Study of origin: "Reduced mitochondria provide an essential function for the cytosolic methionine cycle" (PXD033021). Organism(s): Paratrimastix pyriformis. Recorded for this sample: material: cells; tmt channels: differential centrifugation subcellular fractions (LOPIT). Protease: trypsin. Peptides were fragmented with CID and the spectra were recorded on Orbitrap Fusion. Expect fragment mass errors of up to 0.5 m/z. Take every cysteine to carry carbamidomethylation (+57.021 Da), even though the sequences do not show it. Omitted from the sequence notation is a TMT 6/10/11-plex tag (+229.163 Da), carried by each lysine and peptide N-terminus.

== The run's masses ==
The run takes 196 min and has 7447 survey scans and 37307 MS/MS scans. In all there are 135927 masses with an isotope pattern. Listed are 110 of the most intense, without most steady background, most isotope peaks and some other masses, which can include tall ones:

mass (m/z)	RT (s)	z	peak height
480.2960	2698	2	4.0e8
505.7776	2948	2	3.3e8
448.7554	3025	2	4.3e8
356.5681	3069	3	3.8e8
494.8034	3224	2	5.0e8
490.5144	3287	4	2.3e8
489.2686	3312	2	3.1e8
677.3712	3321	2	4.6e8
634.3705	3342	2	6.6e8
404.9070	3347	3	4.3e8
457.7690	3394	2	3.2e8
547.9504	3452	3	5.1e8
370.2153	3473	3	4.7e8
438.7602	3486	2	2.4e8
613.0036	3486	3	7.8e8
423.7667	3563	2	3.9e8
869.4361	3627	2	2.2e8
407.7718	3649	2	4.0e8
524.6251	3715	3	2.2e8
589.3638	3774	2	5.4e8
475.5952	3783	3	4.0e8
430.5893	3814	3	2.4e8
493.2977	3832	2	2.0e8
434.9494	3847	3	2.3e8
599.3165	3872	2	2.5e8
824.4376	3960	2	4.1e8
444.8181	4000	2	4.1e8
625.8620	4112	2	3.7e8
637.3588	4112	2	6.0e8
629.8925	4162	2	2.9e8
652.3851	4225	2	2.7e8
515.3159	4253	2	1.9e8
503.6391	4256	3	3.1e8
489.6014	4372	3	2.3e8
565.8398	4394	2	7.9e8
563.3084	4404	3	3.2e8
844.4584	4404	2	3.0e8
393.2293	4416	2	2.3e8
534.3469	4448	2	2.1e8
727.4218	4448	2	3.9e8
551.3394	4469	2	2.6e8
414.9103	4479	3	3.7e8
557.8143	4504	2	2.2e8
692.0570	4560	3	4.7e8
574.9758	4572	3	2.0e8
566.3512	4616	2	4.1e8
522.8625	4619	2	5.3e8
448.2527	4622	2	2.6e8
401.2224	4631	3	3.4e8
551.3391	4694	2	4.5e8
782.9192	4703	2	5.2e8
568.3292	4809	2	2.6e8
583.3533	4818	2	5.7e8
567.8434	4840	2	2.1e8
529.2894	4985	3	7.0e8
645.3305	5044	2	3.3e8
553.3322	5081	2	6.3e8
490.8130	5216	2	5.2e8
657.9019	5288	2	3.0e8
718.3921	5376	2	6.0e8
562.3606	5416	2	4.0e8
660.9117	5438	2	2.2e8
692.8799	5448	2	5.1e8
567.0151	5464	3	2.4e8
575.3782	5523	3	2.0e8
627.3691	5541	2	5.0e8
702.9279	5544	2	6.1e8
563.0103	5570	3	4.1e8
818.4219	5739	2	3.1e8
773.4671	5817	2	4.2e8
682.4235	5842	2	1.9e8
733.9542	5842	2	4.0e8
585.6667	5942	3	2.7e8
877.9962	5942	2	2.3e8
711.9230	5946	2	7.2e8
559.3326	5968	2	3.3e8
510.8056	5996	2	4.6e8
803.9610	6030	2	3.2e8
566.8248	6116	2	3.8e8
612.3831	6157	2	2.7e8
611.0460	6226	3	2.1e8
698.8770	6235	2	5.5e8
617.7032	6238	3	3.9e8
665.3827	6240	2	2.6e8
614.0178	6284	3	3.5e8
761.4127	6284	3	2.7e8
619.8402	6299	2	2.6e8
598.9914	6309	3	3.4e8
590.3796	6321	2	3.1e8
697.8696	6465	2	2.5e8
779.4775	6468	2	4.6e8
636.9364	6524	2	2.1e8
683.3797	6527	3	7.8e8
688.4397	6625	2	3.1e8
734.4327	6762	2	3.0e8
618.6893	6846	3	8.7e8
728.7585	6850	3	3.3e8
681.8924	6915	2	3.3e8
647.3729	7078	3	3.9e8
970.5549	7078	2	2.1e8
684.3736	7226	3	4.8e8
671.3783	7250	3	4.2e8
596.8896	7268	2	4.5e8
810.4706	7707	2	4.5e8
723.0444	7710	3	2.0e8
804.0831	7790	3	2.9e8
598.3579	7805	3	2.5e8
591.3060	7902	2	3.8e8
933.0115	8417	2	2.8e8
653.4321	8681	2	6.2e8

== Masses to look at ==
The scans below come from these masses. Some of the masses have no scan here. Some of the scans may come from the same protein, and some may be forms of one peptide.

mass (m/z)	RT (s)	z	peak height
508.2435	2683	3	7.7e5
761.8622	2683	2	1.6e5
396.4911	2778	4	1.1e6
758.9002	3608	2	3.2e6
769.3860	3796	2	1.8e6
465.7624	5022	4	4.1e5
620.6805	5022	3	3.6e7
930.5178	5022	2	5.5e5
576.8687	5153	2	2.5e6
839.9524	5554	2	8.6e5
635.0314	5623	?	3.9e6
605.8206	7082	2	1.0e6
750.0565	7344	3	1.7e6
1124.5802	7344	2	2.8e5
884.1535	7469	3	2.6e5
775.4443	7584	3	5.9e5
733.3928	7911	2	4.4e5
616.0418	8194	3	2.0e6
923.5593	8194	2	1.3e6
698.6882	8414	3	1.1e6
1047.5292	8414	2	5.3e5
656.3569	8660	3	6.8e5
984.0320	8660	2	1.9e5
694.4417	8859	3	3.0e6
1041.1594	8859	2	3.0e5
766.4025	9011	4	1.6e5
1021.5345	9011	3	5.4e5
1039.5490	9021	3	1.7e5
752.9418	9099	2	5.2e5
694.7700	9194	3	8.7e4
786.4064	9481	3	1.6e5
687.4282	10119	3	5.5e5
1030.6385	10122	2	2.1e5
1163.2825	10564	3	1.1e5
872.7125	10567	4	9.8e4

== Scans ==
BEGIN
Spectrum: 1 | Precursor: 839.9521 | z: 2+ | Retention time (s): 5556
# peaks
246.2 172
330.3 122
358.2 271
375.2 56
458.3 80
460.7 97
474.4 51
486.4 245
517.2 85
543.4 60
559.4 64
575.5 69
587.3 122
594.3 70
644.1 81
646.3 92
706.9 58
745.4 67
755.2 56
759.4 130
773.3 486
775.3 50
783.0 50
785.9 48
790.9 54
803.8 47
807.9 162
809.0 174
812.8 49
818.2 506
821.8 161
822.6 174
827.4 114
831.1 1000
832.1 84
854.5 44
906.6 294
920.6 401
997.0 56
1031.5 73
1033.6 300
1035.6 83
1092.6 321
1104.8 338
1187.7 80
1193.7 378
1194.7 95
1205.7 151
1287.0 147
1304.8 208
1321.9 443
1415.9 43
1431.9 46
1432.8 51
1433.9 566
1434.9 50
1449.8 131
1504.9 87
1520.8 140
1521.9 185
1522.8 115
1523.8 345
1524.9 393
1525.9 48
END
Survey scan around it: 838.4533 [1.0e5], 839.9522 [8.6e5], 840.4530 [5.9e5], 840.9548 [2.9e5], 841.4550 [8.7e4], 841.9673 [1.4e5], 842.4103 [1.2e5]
Fragment matches:
mz,ion
246.2,y2
330.3,a1
358.2,b1 or y3-NH3
375.2,y3
458.3,a2
474.4,y4
486.4,b2
559.4,a3
575.5,y5
587.3,b3
646.3,y6
745.4,a5
759.4,y7
773.3,b5
831.1,precursor-H2O 2+
906.6,y8
920.6,b6
1033.6,b7
1035.6,y9
1092.6,y10
1104.8,b8
1187.7,b9-H2O
1193.7,y11
1194.7,y11 isotope
1205.7,b9
1304.8,b10
1321.9,y12
1415.9,b11-H2O
1433.9,b11
1434.9,b11 isotope
1504.9,b12
Peptide matches:
- QQTGEFLATVEAR (0.99)
From: Uncharacterized protein (PAPYR_5637, A0ABQ8UMV8)

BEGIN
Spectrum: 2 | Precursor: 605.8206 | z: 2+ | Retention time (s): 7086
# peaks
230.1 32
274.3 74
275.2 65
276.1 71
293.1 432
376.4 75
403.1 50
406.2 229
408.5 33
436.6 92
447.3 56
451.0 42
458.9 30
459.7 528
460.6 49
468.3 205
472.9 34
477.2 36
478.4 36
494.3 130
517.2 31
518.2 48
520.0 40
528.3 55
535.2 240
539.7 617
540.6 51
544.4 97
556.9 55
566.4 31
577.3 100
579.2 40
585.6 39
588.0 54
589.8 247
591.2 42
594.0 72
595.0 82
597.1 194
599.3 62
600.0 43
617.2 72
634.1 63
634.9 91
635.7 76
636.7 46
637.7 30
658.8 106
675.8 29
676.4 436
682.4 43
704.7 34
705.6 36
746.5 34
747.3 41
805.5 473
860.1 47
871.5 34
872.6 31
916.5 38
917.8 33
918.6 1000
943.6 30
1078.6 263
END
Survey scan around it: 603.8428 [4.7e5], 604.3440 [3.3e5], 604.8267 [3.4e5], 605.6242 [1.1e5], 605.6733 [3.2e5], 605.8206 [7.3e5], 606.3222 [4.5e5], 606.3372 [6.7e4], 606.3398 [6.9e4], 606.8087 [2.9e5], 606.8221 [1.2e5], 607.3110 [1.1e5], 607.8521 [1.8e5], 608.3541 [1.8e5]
Fragment matches:
mz,ion
276.1,y2-NH3
293.1,y2
406.2,y3
517.2,y4-H2O
518.2,y4-NH3
535.2,y4
577.3,b3
597.1,precursor-H2O 2+
676.4,b4
747.3,y6
805.5,b5
918.6,b6
1078.6,b7
Peptide matches:
- YALVEICN (0.99)
From: Bifunctional protein FolD (PAPYR_7243, A0ABQ8UHG2)

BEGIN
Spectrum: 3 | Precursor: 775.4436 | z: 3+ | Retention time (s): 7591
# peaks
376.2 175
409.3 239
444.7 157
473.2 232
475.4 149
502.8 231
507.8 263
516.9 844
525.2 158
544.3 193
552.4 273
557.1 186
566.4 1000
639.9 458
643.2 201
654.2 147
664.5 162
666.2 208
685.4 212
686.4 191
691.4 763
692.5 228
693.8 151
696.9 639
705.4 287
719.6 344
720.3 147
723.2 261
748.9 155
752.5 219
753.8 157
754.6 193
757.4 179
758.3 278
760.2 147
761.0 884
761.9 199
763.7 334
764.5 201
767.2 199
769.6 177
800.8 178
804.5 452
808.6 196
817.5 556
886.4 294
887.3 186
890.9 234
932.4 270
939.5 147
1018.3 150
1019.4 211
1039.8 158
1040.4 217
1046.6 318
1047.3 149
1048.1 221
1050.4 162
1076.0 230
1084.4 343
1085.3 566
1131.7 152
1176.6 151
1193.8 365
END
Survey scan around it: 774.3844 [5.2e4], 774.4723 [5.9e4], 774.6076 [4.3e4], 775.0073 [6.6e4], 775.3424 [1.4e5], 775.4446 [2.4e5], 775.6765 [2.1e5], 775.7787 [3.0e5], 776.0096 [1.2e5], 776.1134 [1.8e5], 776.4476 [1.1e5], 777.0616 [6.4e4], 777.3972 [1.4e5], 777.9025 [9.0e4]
Fragment matches:
mz,ion
409.3,b3 2+
516.9,b6 2+
544.3,y4
566.4,b7 2+
639.9,b8 2+
691.4,y5
692.5,y5 isotope
696.9,b9 2+
754.6,y13 2+
761.0,b10 2+
769.6,precursor-H2O 3+
804.5,y6
808.6,b11-H2O 2+
817.5,b3 or b11 2+
890.9,b12 2+
932.4,y7
1046.6,y8
1131.7,b7
1176.6,y9-NH3
1193.8,y9
Peptide matches:
- KTEAGSVFNQIFQQLR (0.99)
From: Hect e3 ubiquitin (PAPYR_5611, A0ABQ8UHC6)

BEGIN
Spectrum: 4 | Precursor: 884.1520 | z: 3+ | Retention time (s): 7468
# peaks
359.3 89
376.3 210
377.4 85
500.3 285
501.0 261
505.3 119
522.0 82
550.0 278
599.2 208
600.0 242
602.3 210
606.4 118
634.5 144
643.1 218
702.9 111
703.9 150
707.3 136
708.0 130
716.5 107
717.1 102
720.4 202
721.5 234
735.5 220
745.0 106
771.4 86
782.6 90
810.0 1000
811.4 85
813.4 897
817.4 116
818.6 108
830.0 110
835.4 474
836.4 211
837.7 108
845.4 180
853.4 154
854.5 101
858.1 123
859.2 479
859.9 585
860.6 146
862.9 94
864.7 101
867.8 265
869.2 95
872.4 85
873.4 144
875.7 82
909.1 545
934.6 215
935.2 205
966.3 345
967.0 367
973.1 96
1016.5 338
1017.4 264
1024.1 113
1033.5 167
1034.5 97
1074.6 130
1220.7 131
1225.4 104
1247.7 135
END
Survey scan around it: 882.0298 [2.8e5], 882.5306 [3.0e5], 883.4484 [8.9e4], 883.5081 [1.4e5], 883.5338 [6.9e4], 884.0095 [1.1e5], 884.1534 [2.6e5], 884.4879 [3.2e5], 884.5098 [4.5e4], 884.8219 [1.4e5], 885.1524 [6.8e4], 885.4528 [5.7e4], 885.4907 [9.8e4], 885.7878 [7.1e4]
Fragment matches:
mz,ion
359.3,y1-NH3
376.3,y1
500.3,b7 2+
505.3,y2
550.0,b8 2+
606.4,y3
643.1,b10 2+
716.5,b11 2+
720.4,y4
745.0,b12 2+
771.4,b5
817.4,y5-H2O or y13-H2O 2+
835.4,y5
836.4,y5 isotope
859.2,b14 2+
934.6,y6
966.3,b16 2+
967.0,y16-H2O 2+
1033.5,y7
1034.5,y7 isotope
Peptide matches:
- RSNIALDVVSFGEVVDNTEK (0.99)
From: 26S proteasome non-ATPase regulatory subunit 4 (PAPYR_1174, A0ABQ8USA9)

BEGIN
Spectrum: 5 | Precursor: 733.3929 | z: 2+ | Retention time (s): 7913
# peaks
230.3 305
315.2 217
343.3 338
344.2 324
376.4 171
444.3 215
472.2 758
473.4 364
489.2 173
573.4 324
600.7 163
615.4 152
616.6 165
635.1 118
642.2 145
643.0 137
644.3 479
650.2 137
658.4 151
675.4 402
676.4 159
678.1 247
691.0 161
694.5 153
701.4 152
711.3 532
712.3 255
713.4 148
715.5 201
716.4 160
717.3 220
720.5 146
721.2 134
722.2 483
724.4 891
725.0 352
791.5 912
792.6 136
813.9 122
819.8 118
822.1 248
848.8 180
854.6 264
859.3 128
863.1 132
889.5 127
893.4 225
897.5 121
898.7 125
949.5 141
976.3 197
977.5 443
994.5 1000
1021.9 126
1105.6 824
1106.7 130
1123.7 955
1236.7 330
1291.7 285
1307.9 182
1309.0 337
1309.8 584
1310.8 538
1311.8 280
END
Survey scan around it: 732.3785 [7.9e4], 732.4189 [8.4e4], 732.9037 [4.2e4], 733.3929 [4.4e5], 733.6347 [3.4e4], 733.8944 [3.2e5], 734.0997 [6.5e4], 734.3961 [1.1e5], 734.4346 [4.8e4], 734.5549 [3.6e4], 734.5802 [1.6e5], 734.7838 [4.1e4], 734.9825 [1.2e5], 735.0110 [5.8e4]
Fragment matches:
mz,ion
315.2,a1
343.3,b1
444.3,a2
472.2,b2
489.2,y3
573.4,b3
644.3,b4
675.4,y4
676.4,y4 isotope
724.4,precursor-H2O 2+
791.5,b5
792.6,b5 isotope
893.4,y6
949.5,a6
977.5,b6
994.5,y7
1105.6,b7
1106.7,b7 isotope
1123.7,y8
1291.7,b8
Peptide matches:
- LETAFWQWR (0.99)
From: Ribosome-binding protein 1 (PAPYR_9433, A0ABQ8UE16)

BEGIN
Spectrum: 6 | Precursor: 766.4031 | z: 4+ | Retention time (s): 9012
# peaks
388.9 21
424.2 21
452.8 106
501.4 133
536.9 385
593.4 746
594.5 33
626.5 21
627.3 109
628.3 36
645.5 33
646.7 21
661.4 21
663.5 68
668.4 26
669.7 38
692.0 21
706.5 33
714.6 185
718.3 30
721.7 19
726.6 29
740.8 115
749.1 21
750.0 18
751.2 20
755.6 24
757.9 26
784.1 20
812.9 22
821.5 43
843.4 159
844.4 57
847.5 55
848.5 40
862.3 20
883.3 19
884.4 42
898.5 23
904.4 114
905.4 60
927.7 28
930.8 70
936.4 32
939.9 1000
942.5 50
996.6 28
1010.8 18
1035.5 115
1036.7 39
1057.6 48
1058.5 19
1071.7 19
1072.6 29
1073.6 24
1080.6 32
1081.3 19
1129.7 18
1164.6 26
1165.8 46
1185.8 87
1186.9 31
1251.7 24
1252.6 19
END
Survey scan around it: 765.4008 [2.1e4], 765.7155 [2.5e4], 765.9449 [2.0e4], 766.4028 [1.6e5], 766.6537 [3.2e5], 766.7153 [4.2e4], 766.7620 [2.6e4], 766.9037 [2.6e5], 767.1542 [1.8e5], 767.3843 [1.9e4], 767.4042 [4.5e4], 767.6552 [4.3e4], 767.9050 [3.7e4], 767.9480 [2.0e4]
Fragment matches:
mz,ion
452.8,b7 2+
501.4,b8 2+
536.9,b9 2+
593.4,b10 2+
627.3,y5 or b4-H2O
645.5,b4
714.6,y6
843.4,y7
844.4,y7 isotope
847.5,b6
904.4,b7
905.4,b7 isotope
939.9,y18 2+
942.5,y8
1057.6,y9
1058.5,y9 isotope
1072.6,b9
1073.6,b9 isotope
1185.8,b10
1186.9,b10 isotope
Peptide matches:
- ACLAMAGPALPGAAPNELADVESPLLER (0.90)
From: Hect e3 ubiquitin (PAPYR_5611, A0ABQ8UHC6)

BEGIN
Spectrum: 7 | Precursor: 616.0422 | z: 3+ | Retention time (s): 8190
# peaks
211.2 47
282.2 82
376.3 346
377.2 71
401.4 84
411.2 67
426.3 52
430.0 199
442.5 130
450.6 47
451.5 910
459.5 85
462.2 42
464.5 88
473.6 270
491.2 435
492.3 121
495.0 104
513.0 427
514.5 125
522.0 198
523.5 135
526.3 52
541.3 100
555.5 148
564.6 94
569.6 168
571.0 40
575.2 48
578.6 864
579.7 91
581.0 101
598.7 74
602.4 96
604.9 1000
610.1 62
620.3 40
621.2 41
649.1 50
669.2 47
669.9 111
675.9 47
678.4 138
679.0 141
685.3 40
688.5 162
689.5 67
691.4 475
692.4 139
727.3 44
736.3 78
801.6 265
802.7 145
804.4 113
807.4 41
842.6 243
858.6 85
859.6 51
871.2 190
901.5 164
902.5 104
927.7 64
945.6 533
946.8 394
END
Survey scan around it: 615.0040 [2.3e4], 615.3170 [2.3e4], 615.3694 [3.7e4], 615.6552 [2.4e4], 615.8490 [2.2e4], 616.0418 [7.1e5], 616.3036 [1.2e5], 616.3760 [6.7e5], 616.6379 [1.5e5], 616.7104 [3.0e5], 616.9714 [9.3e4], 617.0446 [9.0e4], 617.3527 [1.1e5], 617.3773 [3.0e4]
Fragment matches:
mz,ion
376.3,y1
377.2,y1 isotope
430.0,b6 2+
451.5,y6 2+
464.5,b7-H2O 2+
473.6,b7 2+
491.2,y2
492.3,y2 isotope
495.0,y7 2+
513.0,b8-H2O 2+
522.0,b8 2+
523.5,y8 2+ or b3-H2O
541.3,b3
569.6,b9-H2O 2+
571.0,y9-H2O 2+
578.6,b9 2+
602.4,y3-H2O
604.9,b10-H2O 2+
610.1,precursor-H2O 3+
620.3,y3
678.4,b11 2+
688.5,b4
689.5,b4 isotope
691.4,y4
692.4,y4 isotope
801.6,b5
802.7,b5 isotope
804.4,y5
858.6,b6
859.6,b6 isotope
901.5,y6
902.5,y6 isotope
945.6,b7
946.8,b7 isotope
Peptide matches:
- VIVFIGSPIAEDK (0.99)
From: 26S proteasome non-ATPase regulatory subunit 4 (PAPYR_1174, A0ABQ8USA9)

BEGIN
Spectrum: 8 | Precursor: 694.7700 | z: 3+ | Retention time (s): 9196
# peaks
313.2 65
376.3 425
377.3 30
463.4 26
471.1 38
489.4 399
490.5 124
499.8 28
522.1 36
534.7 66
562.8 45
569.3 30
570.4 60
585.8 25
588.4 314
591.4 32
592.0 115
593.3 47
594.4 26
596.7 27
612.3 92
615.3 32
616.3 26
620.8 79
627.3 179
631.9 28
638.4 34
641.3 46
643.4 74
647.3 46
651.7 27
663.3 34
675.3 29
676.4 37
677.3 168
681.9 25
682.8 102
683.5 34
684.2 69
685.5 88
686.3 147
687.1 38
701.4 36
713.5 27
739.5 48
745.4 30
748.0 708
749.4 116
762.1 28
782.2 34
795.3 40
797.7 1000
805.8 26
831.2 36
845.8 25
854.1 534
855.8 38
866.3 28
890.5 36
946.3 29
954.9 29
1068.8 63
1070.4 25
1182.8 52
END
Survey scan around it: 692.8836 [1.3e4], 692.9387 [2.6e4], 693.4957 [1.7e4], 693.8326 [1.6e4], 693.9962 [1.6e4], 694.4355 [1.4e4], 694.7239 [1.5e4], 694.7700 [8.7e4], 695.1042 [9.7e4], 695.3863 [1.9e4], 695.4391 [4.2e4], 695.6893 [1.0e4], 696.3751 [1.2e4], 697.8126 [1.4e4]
Fragment matches:
mz,ion
376.3,y1
377.3,y1 isotope
489.4,y2
490.5,y2 isotope
588.4,y3
591.4,b9 2+
627.3,b10 2+
643.4,b4
682.8,b11-H2O 2+ or b11-NH3 2+
683.5,y4-H2O
748.0,b12 2+
797.7,b13 2+
854.1,b14 2+
Peptide matches:
- TALQPSIQIAQ[Deamidated]LVLK (0.35)
- TALQPSIQ[Deamidated]IAQLVLK (0.30)
From: 26S proteasome non-ATPase regulatory subunit 4 (PAPYR_1174, A0ABQ8USA9), if the peptide is right

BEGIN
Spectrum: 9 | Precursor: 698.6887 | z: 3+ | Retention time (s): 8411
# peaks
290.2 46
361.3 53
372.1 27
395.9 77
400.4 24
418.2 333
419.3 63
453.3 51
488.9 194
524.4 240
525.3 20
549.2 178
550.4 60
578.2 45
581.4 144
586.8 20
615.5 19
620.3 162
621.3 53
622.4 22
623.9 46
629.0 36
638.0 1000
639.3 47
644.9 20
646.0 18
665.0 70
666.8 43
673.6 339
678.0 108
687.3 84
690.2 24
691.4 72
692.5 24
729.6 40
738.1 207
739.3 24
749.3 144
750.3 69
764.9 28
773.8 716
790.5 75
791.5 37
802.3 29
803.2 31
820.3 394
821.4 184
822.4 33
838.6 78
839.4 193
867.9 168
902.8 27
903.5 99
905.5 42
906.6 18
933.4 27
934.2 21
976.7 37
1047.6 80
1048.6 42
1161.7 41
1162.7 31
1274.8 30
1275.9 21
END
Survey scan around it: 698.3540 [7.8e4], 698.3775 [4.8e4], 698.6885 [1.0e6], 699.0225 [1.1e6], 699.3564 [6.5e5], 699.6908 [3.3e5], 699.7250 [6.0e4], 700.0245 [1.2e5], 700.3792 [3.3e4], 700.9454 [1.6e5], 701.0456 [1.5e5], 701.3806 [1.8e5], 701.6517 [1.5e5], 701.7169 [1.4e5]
Fragment matches:
mz,ion
290.2,y2
361.3,y3
418.2,y4
419.3,y4 isotope
488.9,b8 2+
524.4,y10 2+ or b9 2+
549.2,y5
581.4,b10 2+
620.3,y6
621.3,y6 isotope
638.0,b11 2+
673.6,b12 2+
691.4,b5
692.5,b5 isotope
738.1,b13 2+
749.3,y7
750.3,y7 isotope
773.8,b14 2+
790.5,b6
791.5,b6 isotope
802.3,y8-H2O
820.3,y8
821.4,y8 isotope
839.4,b15 2+
867.9,b16 2+
905.5,b7
906.6,b7 isotope
933.4,y9
976.7,b8
1047.6,b9
1048.6,b9 isotope
1161.7,b10
1162.7,b10 isotope
1274.8,b11
1275.9,b11 isotope
Peptide matches:
- GYGALVDAANIAEAMGADR (0.99)
From: Uncharacterized protein (PAPYR_5637, A0ABQ8UMV8)

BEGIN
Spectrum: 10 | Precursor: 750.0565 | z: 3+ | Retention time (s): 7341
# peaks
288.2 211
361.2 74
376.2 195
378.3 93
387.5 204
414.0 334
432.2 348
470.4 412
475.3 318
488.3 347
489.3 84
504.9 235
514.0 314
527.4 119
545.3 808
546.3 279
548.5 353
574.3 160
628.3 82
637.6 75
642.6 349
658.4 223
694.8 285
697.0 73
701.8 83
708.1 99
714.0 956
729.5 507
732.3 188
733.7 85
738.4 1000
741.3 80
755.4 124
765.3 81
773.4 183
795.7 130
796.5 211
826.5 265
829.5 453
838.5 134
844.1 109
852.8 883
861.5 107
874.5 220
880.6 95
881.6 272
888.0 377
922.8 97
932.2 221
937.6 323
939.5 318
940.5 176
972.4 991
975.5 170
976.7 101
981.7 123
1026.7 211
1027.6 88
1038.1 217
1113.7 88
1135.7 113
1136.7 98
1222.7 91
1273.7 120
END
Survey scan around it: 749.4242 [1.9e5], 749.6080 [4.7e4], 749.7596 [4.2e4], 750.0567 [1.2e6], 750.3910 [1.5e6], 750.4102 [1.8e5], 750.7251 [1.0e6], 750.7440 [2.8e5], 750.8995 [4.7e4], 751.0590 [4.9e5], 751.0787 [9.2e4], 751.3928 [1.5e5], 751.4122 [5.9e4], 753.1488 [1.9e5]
Fragment matches:
mz,ion
288.2,y2
361.2,b1
432.2,b2
488.3,y4
489.3,y4 isotope
527.4,y5-H2O
545.3,y5
546.3,y5 isotope
548.5,b9-H2O 2+
628.3,b10-H2O 2+
637.6,b10 2+
658.4,y6
729.5,b12-H2O 2+
738.4,b12 2+
755.4,b5
773.4,y7
826.5,b6
852.8,b14 2+
874.5,y8
939.5,b7
940.5,b7 isotope
975.5,y9
976.7,y9 isotope
1026.7,b8
1027.6,b8 isotope
1135.7,y10
1136.7,y10 isotope
1222.7,y11
1273.7,b10
Peptide matches:
- MAPPEALSSCTTDIGTVLR (0.99)
From: 26S proteasome non-ATPase regulatory subunit 4 (PAPYR_1174, A0ABQ8USA9)

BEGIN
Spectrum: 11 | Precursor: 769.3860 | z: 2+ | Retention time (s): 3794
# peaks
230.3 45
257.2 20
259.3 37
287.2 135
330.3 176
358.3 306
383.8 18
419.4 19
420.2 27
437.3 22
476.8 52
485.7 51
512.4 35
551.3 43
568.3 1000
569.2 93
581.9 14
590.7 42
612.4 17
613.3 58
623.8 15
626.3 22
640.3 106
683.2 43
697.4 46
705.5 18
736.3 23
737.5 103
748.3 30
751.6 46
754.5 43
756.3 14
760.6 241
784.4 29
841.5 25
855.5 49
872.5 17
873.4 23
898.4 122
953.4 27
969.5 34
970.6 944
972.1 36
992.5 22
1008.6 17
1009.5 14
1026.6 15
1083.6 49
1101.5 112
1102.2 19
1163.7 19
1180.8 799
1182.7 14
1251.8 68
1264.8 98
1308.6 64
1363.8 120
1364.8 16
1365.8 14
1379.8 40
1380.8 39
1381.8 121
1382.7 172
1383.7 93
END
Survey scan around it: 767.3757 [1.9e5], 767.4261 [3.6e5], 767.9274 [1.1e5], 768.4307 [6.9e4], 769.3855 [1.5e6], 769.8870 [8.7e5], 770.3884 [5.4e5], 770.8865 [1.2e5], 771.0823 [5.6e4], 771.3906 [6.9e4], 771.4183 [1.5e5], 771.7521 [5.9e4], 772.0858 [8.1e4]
Fragment matches:
mz,ion
259.3,a1
287.2,b1
330.3,a2
358.3,b2
420.2,y3-NH3
512.4,b4
551.3,y4-NH3
568.3,y4
569.2,y4 isotope
626.3,y12 2+
640.3,b5
683.2,y5
697.4,b6
736.3,y6-H2O
737.5,y6-NH3
754.5,y6
760.6,precursor-H2O 2+
784.4,b7
841.5,y7
855.5,b8
898.4,y8
953.4,b9-NH3
970.6,b9
1101.5,b10
1180.8,y11
1251.8,y12
1264.8,b11
1363.8,b12
1364.8,b12 isotope
Peptide matches:
- GAPGQGSADMYVR (0.99)
From: Hect e3 ubiquitin (PAPYR_5611, A0ABQ8UHC6)

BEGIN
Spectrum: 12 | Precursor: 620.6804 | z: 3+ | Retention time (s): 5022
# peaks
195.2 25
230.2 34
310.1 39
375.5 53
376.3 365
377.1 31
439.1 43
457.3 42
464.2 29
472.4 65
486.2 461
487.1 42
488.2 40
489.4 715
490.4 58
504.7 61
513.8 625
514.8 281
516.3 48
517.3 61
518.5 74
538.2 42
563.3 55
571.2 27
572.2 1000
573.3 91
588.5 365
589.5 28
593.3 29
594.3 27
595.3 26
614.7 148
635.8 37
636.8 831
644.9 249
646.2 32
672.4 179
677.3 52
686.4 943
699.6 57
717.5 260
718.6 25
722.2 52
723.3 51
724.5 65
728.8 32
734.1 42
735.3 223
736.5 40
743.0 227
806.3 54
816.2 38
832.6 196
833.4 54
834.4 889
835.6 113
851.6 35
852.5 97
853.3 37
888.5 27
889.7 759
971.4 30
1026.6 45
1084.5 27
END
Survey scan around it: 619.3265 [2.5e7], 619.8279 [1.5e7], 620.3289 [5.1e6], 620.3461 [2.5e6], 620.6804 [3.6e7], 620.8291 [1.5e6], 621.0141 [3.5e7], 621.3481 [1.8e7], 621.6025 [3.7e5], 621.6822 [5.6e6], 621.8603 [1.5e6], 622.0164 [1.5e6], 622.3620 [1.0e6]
Fragment matches:
mz,ion
376.3,y1
377.1,y1 isotope
457.3,b2
472.4,y2-NH3
486.2,b6 2+
489.4,y2
490.4,y2 isotope
513.8,y7 2+
572.2,b3 or b8 2+
588.5,y3
589.5,y3 isotope
614.7,precursor-H2O 3+
636.8,b9 2+
644.9,y9 2+
686.4,b10 2+
699.6,y4-H2O
717.5,y4
718.6,y4 isotope
735.3,b4
736.5,b4 isotope
743.0,b11 2+
832.6,y5
833.4,y5 isotope
834.4,b5
835.6,b5 isotope
889.7,y6
971.4,b6
1026.6,y7
Peptide matches:
- NIDYVHGDEVIK (0.99)
From: Bifunctional protein FolD (PAPYR_7243, A0ABQ8UHG2)

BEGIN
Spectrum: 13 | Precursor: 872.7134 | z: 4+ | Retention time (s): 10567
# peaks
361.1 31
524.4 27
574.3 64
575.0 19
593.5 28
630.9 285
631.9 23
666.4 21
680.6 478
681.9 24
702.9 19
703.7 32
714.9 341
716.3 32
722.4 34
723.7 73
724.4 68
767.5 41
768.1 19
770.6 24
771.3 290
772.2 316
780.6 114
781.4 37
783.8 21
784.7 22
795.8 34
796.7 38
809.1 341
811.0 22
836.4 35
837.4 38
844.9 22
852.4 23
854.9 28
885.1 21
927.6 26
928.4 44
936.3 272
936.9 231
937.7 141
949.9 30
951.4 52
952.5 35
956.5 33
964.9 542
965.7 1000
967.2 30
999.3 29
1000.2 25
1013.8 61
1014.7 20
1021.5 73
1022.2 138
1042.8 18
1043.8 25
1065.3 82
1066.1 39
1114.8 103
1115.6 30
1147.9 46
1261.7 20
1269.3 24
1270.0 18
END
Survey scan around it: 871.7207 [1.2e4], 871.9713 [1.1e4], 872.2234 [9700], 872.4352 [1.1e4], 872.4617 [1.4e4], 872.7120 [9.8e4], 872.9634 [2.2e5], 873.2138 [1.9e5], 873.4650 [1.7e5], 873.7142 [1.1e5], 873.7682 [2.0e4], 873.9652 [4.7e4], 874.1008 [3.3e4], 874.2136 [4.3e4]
Fragment matches:
mz,ion
630.9,b9 2+
680.6,b10 2+
722.4,y5
780.6,b12 2+
809.1,b13 2+
936.3,y17 2+
937.7,y7
951.4,b6
952.5,b6 isotope
964.9,y18 2+
1021.5,y19 2+
1065.3,y20 2+
1114.8,y21 2+
1269.3,y24 2+
Peptide matches:
- FVCTVDPVLVSLGPALGAGPQNETNTFIWR (0.99)
From: Hect e3 ubiquitin (PAPYR_5611, A0ABQ8UHC6)

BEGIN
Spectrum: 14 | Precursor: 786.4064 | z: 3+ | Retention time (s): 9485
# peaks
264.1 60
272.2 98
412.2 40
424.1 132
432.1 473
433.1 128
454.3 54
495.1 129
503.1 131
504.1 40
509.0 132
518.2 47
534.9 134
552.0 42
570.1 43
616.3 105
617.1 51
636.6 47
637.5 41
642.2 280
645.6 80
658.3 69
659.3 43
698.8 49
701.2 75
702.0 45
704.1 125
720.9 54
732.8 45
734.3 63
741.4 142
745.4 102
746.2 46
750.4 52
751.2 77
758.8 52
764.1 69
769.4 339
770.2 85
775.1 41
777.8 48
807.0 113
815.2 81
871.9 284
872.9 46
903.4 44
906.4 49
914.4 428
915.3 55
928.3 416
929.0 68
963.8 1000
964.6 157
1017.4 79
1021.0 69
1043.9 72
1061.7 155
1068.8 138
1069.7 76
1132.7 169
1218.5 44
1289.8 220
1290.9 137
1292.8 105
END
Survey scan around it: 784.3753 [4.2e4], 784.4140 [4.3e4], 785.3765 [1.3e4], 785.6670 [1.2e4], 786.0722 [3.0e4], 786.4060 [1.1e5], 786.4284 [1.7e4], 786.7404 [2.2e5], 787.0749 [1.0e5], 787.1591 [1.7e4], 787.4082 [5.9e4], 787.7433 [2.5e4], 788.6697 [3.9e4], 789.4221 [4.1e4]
Fragment matches:
mz,ion
272.2,y2
432.1,y3
433.1,y3 isotope
503.1,y4
504.1,y4 isotope
509.0,b7 2+
534.9,y9 2+
616.3,y5
645.6,b10 2+
701.2,b4
702.0,b4 isotope
741.4,b12-H2O 2+
745.4,y6
746.2,y6 isotope
750.4,b12 2+
807.0,b13 2+
871.9,b14 2+
903.4,b6
928.3,b15 2+
963.8,b16 2+
1068.8,y9
1069.7,y9 isotope
1218.5,b9
1289.8,b10
1290.9,b10 isotope
Peptide matches:
- VEGWSDLSDAPILELACPR (0.99)
From: Uncharacterized protein (PAPYR_6370, A0ABQ8UFC1)

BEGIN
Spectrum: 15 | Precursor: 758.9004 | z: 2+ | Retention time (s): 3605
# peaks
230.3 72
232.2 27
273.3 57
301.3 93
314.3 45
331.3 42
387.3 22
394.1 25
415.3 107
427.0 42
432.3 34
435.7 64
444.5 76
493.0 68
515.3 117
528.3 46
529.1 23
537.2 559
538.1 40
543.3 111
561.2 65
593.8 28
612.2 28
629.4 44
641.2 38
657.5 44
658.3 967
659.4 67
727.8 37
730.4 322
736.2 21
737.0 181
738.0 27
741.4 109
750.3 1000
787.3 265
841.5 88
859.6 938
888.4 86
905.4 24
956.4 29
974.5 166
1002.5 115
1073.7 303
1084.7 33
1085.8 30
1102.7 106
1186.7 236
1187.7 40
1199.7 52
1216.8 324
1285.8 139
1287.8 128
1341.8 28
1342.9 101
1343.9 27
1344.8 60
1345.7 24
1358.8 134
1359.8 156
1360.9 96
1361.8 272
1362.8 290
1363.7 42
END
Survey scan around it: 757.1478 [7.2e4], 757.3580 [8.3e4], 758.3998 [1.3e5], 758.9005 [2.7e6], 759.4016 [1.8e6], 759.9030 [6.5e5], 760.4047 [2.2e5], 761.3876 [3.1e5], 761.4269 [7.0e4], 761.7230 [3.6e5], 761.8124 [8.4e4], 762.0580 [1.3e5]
Fragment matches:
mz,ion
232.2,y2
273.3,a1
301.3,b1
314.3,y3-NH3
331.3,y3
387.3,a2
415.3,b2
444.5,y4
515.3,y5 or a3
543.3,b3
629.4,y6
641.2,b4-NH3
658.3,b4
659.4,b4 isotope
730.4,y7
750.3,precursor-H2O 2+
787.3,b5
841.5,y8-H2O
859.6,y8
888.4,b6
956.4,y9-H2O
974.5,y9
1002.5,b7
1073.7,b8
1084.7,y10-H2O
1102.7,y10
1186.7,b9
1187.7,b9 isotope
1199.7,y11-NH3
1216.8,y11
1285.8,b10
1342.9,b11
1343.9,b11 isotope
Peptide matches:
- ANQDETNALVGR (0.99)
From: Uncharacterized protein (PAPYR_5637, A0ABQ8UMV8)

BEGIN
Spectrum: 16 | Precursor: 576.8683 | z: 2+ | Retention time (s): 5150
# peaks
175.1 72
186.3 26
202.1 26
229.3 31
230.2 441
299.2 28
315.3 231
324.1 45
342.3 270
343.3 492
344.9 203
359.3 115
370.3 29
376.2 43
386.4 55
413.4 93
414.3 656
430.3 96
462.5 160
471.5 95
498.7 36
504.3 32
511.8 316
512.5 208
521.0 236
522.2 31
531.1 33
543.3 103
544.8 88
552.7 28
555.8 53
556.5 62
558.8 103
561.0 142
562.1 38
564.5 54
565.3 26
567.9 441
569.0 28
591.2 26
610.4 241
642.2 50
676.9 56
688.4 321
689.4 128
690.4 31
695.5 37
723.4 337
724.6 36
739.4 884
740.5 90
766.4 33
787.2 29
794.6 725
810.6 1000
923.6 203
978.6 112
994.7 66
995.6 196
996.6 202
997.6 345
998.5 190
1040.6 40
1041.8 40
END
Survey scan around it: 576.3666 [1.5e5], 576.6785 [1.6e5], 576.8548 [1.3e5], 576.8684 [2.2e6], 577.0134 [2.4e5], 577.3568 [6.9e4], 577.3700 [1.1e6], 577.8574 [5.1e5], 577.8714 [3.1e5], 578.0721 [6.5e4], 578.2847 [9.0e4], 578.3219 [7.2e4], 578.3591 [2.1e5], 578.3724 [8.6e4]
Fragment matches:
mz,ion
175.1,y1
315.3,a1
342.3,y3-NH3
343.3,b1
359.3,y3
370.3,y7 2+
386.4,a2
414.3,b2
430.3,y4
543.3,y5
567.9,precursor-H2O 2+
610.4,b4
723.4,b5
724.6,b5 isotope
739.4,y7
740.5,y7 isotope
794.6,b6
810.6,y8
978.6,b8
Peptide matches:
- IAPVLAPSR (0.99)
From: Hect e3 ubiquitin (PAPYR_5611, A0ABQ8UHC6)

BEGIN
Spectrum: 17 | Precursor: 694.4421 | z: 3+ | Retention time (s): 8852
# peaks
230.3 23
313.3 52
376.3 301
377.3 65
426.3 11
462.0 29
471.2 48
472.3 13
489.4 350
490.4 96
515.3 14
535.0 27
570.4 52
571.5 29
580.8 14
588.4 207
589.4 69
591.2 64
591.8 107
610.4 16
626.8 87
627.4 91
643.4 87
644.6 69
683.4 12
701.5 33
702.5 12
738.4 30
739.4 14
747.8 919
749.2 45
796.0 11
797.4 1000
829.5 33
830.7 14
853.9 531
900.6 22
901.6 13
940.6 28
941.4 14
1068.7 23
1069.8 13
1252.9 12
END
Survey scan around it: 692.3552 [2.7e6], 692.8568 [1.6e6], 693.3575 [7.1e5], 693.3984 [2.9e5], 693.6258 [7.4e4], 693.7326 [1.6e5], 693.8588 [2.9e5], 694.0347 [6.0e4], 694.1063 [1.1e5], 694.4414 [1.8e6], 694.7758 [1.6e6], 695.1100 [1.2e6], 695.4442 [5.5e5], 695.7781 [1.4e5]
Fragment matches:
mz,ion
376.3,y1
377.3,y1 isotope
462.0,b7-H2O 2+
489.4,y2
490.4,y2 isotope
515.3,b3
535.0,b8 2+
570.4,y3-H2O
588.4,y3
589.4,y3 isotope
591.8,b9 2+
626.8,b10 2+
643.4,b4
701.5,y4
702.5,y4 isotope
738.4,b12-H2O 2+
747.8,b12 2+
797.4,b13 2+
829.5,y5
830.7,y5 isotope
853.9,b14 2+
900.6,y6
901.6,y6 isotope
940.6,b7
941.4,b7 isotope
1068.7,b8
1069.8,b8 isotope
Peptide matches:
- TALQPSIQIAQLVLK (0.99)
From: 26S proteasome non-ATPase regulatory subunit 4 (PAPYR_1174, A0ABQ8USA9)

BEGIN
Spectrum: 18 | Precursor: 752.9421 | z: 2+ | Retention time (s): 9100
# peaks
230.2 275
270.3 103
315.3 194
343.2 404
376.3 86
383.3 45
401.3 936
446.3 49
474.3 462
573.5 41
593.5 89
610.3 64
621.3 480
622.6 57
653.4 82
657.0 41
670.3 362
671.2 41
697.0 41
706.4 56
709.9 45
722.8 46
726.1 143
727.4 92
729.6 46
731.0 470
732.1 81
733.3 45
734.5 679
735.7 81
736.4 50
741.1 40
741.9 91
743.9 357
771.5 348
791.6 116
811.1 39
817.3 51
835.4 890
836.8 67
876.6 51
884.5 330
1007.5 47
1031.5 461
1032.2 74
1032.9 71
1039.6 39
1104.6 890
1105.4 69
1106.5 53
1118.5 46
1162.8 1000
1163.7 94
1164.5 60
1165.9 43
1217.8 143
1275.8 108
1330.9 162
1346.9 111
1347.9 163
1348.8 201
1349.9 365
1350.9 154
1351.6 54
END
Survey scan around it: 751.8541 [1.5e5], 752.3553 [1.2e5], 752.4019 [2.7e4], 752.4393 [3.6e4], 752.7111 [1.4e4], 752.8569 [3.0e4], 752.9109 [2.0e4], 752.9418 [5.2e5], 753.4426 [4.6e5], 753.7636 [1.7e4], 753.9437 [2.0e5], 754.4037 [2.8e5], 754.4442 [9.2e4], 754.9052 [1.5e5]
Fragment matches:
mz,ion
270.3,y2-H2O
315.3,a1
343.2,b1
383.3,y3-H2O
401.3,y3
446.3,a2
474.3,b2
573.5,y5
593.5,a3
621.3,b3
653.4,y6-NH3
670.3,y6
671.2,y6 isotope
706.4,a4
734.5,b4
735.7,b4 isotope
743.9,precursor-H2O 2+
771.5,y7
835.4,b5
884.5,y8
1031.5,y9
1104.6,b8
1105.4,b8 isotope
1162.8,y10
1163.7,y10 isotope
1217.8,b9
1330.9,b10
Peptide matches:
- IMFITPGDLLR (0.99)
From: Ribosome-binding protein 1 (PAPYR_9433, A0ABQ8UE16)

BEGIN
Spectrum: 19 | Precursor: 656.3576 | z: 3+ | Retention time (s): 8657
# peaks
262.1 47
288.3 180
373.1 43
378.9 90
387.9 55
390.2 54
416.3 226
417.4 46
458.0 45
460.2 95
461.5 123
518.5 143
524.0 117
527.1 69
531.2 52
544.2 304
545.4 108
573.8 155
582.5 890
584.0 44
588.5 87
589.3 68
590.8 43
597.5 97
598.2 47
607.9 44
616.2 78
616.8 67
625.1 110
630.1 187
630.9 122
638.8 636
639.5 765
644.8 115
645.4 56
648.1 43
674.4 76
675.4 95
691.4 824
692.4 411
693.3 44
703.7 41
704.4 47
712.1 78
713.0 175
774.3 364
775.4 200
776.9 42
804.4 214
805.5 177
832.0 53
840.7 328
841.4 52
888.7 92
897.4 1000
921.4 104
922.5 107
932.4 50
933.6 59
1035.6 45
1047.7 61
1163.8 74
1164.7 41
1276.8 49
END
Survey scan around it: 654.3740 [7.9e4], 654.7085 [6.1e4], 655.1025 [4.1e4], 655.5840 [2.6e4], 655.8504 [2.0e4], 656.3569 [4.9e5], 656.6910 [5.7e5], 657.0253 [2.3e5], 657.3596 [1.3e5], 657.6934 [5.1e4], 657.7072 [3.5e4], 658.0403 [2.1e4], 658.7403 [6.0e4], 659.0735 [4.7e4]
Compared with scan 3, the neutral mass is about 357.26 Da lighter. Recurring here: that scan's y4, y5, y6 and y7. Shifted by that mass, divided by the ion's charge: scan 3's b7 to 774.3 (b6 here), b8 2+ to 461.5 (b7 2+ here), b9 2+ to 518.5 (b8 2+ here), b10 2+ to 582.5 (b9 2+ here).
Fragment matches:
mz,ion
288.3,y2
416.3,y3
417.4,y3 isotope
460.2,b2
461.5,b7 2+
518.5,b8 2+
524.0,y8 2+
531.2,b3
544.2,y4
545.4,y4 isotope
582.5,b9 2+
597.5,y9 2+
638.8,b10 2+
674.4,y5-NH3
675.4,b5
691.4,y5
692.4,y5 isotope
774.3,b6
775.4,b6 isotope
804.4,y6
840.7,b13 2+
897.4,b14 2+
921.4,b7
932.4,y7
1035.6,b8
1276.8,b10
Peptide matches:
- TEAGSVFNQIFQQLR (0.99)
From: Hect e3 ubiquitin (PAPYR_5611, A0ABQ8UHC6)

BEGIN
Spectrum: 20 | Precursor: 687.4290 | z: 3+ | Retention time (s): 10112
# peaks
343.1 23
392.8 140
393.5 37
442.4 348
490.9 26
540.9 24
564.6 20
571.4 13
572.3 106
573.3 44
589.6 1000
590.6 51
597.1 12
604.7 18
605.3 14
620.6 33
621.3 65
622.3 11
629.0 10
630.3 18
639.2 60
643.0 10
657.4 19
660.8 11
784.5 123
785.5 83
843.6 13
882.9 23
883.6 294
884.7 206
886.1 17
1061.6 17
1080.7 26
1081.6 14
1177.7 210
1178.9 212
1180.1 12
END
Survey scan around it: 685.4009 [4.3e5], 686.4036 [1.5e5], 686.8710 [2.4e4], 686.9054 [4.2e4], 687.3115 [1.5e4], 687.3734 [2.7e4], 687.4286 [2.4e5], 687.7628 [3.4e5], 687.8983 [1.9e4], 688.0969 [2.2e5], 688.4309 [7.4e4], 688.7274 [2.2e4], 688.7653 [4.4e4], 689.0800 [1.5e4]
Fragment matches:
mz,ion
392.8,b6 2+
442.4,b7 2+
490.9,b8 2+
540.9,y10 2+
572.3,b4
589.6,y11 2+
639.2,y12 2+
784.5,b6
883.6,b7
884.7,b7 isotope
1080.7,y10
1081.6,y10 isotope
1177.7,y11
Peptide matches:
- LSAALVVPPPISLGLLDR (0.90)
From: Uncharacterized protein (PAPYR_5637, A0ABQ8UMV8)

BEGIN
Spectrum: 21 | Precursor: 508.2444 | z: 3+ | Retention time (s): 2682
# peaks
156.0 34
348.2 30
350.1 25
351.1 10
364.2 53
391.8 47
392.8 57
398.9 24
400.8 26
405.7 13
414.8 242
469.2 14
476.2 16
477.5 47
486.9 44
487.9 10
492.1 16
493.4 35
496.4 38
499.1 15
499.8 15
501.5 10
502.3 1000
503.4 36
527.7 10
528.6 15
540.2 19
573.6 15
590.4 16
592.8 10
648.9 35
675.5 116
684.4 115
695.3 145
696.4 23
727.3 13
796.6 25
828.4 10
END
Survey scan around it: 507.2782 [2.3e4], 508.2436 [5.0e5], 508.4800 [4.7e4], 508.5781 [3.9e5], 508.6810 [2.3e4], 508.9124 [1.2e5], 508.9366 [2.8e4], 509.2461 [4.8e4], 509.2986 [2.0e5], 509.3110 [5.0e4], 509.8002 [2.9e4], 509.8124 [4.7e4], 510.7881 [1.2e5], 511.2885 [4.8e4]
Fragment matches:
mz,ion
156.0,y1
348.2,y6 2+
364.2,b4 2+
398.9,y7 2+
414.8,b5 2+
502.3,precursor-H2O 3+
648.9,b9 2+
675.5,b10-H2O 2+
684.4,b10 2+
695.3,y6
696.4,y6 isotope
796.6,y7
Peptide matches:
- EACHTPEELAH (0.99)
From: Bifunctional protein FolD (PAPYR_7243, A0ABQ8UHG2)

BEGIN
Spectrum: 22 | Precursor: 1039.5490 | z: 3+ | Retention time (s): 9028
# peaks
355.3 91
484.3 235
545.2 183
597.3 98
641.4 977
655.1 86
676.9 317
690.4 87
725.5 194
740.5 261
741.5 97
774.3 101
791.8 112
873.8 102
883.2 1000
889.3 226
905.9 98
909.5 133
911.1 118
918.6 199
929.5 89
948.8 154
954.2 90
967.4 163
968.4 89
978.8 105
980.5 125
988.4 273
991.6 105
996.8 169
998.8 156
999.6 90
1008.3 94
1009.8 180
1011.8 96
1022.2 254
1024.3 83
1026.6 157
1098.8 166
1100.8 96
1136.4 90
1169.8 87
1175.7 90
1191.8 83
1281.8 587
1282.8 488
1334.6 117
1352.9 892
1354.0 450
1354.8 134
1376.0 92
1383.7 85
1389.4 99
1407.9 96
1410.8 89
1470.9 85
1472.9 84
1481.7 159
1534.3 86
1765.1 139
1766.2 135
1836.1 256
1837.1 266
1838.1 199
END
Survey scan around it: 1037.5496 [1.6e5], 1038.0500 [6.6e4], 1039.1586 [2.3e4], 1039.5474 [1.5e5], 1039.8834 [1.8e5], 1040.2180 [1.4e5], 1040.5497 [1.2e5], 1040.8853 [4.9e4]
Fragment matches:
mz,ion
641.4,y12 2+ or b10 2+
676.9,b11 2+
740.5,b5
774.3,y7
883.2,y17 2+
889.3,y8
909.5,b16-H2O 2+ or y18-H2O 2+
918.6,y18 2+ or b16 2+
967.4,b17 2+
988.4,y9
1281.8,y12 or b10
1352.9,b11
1354.0,b11 isotope
1410.8,y13
1481.7,y14
1765.1,y17
1766.2,y17 isotope
1836.1,b16 or y18
Peptide matches:
- GLIVQPMAELAPGEAEPPVVDFGNSPPR (0.90)
From: Uncharacterized protein (PAPYR_5637, A0ABQ8UMV8)

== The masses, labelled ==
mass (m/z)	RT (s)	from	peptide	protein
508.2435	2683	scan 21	EACHTPEELAH	Bifunctional protein FolD (A0ABQ8UHG2)
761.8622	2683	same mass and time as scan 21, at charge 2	EACHTPEELAH	Bifunctional protein FolD (A0ABQ8UHG2)
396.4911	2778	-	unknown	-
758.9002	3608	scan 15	ANQDETNALVGR	Uncharacterized protein (A0ABQ8UMV8)
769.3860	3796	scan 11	GAPGQGSADMYVR	Hect e3 ubiquitin (A0ABQ8UHC6)
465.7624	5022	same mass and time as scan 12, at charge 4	NIDYVHGDEVIK	Bifunctional protein FolD (A0ABQ8UHG2)
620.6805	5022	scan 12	NIDYVHGDEVIK	Bifunctional protein FolD (A0ABQ8UHG2)
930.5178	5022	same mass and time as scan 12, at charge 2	NIDYVHGDEVIK	Bifunctional protein FolD (A0ABQ8UHG2)
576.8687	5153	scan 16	IAPVLAPSR	Hect e3 ubiquitin (A0ABQ8UHC6)
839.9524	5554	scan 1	QQTGEFLATVEAR	Uncharacterized protein (A0ABQ8UMV8)
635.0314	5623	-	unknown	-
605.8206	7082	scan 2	YALVEICN	Bifunctional protein FolD (A0ABQ8UHG2)
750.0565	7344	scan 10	MAPPEALSSCTTDIGTVLR	26S proteasome non-ATPase regulatory subunit 4 (A0ABQ8USA9)
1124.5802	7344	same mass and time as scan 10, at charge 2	MAPPEALSSCTTDIGTVLR	26S proteasome non-ATPase regulatory subunit 4 (A0ABQ8USA9)
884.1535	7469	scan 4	RSNIALDVVSFGEVVDNTEK	26S proteasome non-ATPase regulatory subunit 4 (A0ABQ8USA9)
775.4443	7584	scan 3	KTEAGSVFNQIFQQLR	Hect e3 ubiquitin (A0ABQ8UHC6)
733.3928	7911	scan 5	LETAFWQWR	Ribosome-binding protein 1 (A0ABQ8UE16)
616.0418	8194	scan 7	VIVFIGSPIAEDK	26S proteasome non-ATPase regulatory subunit 4 (A0ABQ8USA9)
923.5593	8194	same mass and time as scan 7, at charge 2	VIVFIGSPIAEDK	26S proteasome non-ATPase regulatory subunit 4 (A0ABQ8USA9)
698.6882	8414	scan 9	GYGALVDAANIAEAMGADR	Uncharacterized protein (A0ABQ8UMV8)
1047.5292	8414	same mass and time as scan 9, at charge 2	GYGALVDAANIAEAMGADR	Uncharacterized protein (A0ABQ8UMV8)
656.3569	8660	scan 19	TEAGSVFNQIFQQLR	Hect e3 ubiquitin (A0ABQ8UHC6)
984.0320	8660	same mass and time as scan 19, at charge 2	TEAGSVFNQIFQQLR	Hect e3 ubiquitin (A0ABQ8UHC6)
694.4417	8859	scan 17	TALQPSIQIAQLVLK	26S proteasome non-ATPase regulatory subunit 4 (A0ABQ8USA9)
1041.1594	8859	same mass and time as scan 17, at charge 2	TALQPSIQIAQLVLK	26S proteasome non-ATPase regulatory subunit 4 (A0ABQ8USA9)
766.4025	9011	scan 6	ACLAMAGPALPGAAPNELADVESPLLER	Hect e3 ubiquitin (A0ABQ8UHC6)
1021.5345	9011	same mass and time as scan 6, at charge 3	ACLAMAGPALPGAAPNELADVESPLLER	Hect e3 ubiquitin (A0ABQ8UHC6)
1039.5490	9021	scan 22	GLIVQPMAELAPGEAEPPVVDFGNSPPR	Uncharacterized protein (A0ABQ8UMV8)
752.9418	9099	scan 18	IMFITPGDLLR	Ribosome-binding protein 1 (A0ABQ8UE16)
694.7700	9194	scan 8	TALQPSIQIAQ[Deamidated]LVLK (only a guess)	26S proteasome non-ATPase regulatory subunit 4 (A0ABQ8USA9), if the peptide is right
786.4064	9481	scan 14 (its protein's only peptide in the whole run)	VEGWSDLSDAPILELACPR	Uncharacterized protein (A0ABQ8UFC1) (rests on one peptide)
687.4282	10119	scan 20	LSAALVVPPPISLGLLDR	Uncharacterized protein (A0ABQ8UMV8)
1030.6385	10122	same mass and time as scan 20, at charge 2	LSAALVVPPPISLGLLDR	Uncharacterized protein (A0ABQ8UMV8)
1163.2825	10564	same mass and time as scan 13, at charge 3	FVCTVDPVLVSLGPALGAGPQNETNTFIWR	Hect e3 ubiquitin (A0ABQ8UHC6)
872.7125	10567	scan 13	FVCTVDPVLVSLGPALGAGPQNETNTFIWR	Hect e3 ubiquitin (A0ABQ8UHC6)

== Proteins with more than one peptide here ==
- Scans 1, 9, 15, 20 and 22: 5 peptides of Uncharacterized protein (PAPYR_5637, A0ABQ8UMV8). These scans cover residues 82-94, 252-281, 544-571 and 813-831 of its 1349 residues.
- Scans 2, 12 and 21: 3 peptides of Bifunctional protein FolD (PAPYR_7243, A0ABQ8UHG2). These scans cover residues 262-272, 281-288 and 390-401 of its 457 residues.
- Scans 3, 6, 11, 13, 16 and 19: 6 peptides of Hect e3 ubiquitin (PAPYR_5611, A0ABQ8UHC6). These scans cover residues 576-603, 782-790, 1623-1652, 2558-2570 and 3301-3316 of its 3787 residues.
- Scans 4, 7, 10 and 17: 4 peptides of 26S proteasome non-ATPase regulatory subunit 4 (PAPYR_1174, A0ABQ8USA9). These scans cover residues 228-246, 257-271, 282-294 and 306-325 of its 553 residues. Scan 8 may belong here too.
- Scans 5 and 18: 2 peptides of Ribosome-binding protein 1 (PAPYR_9433, A0ABQ8UE16). These scans cover residues 316-326 and 1803-1811 of its 2342 residues.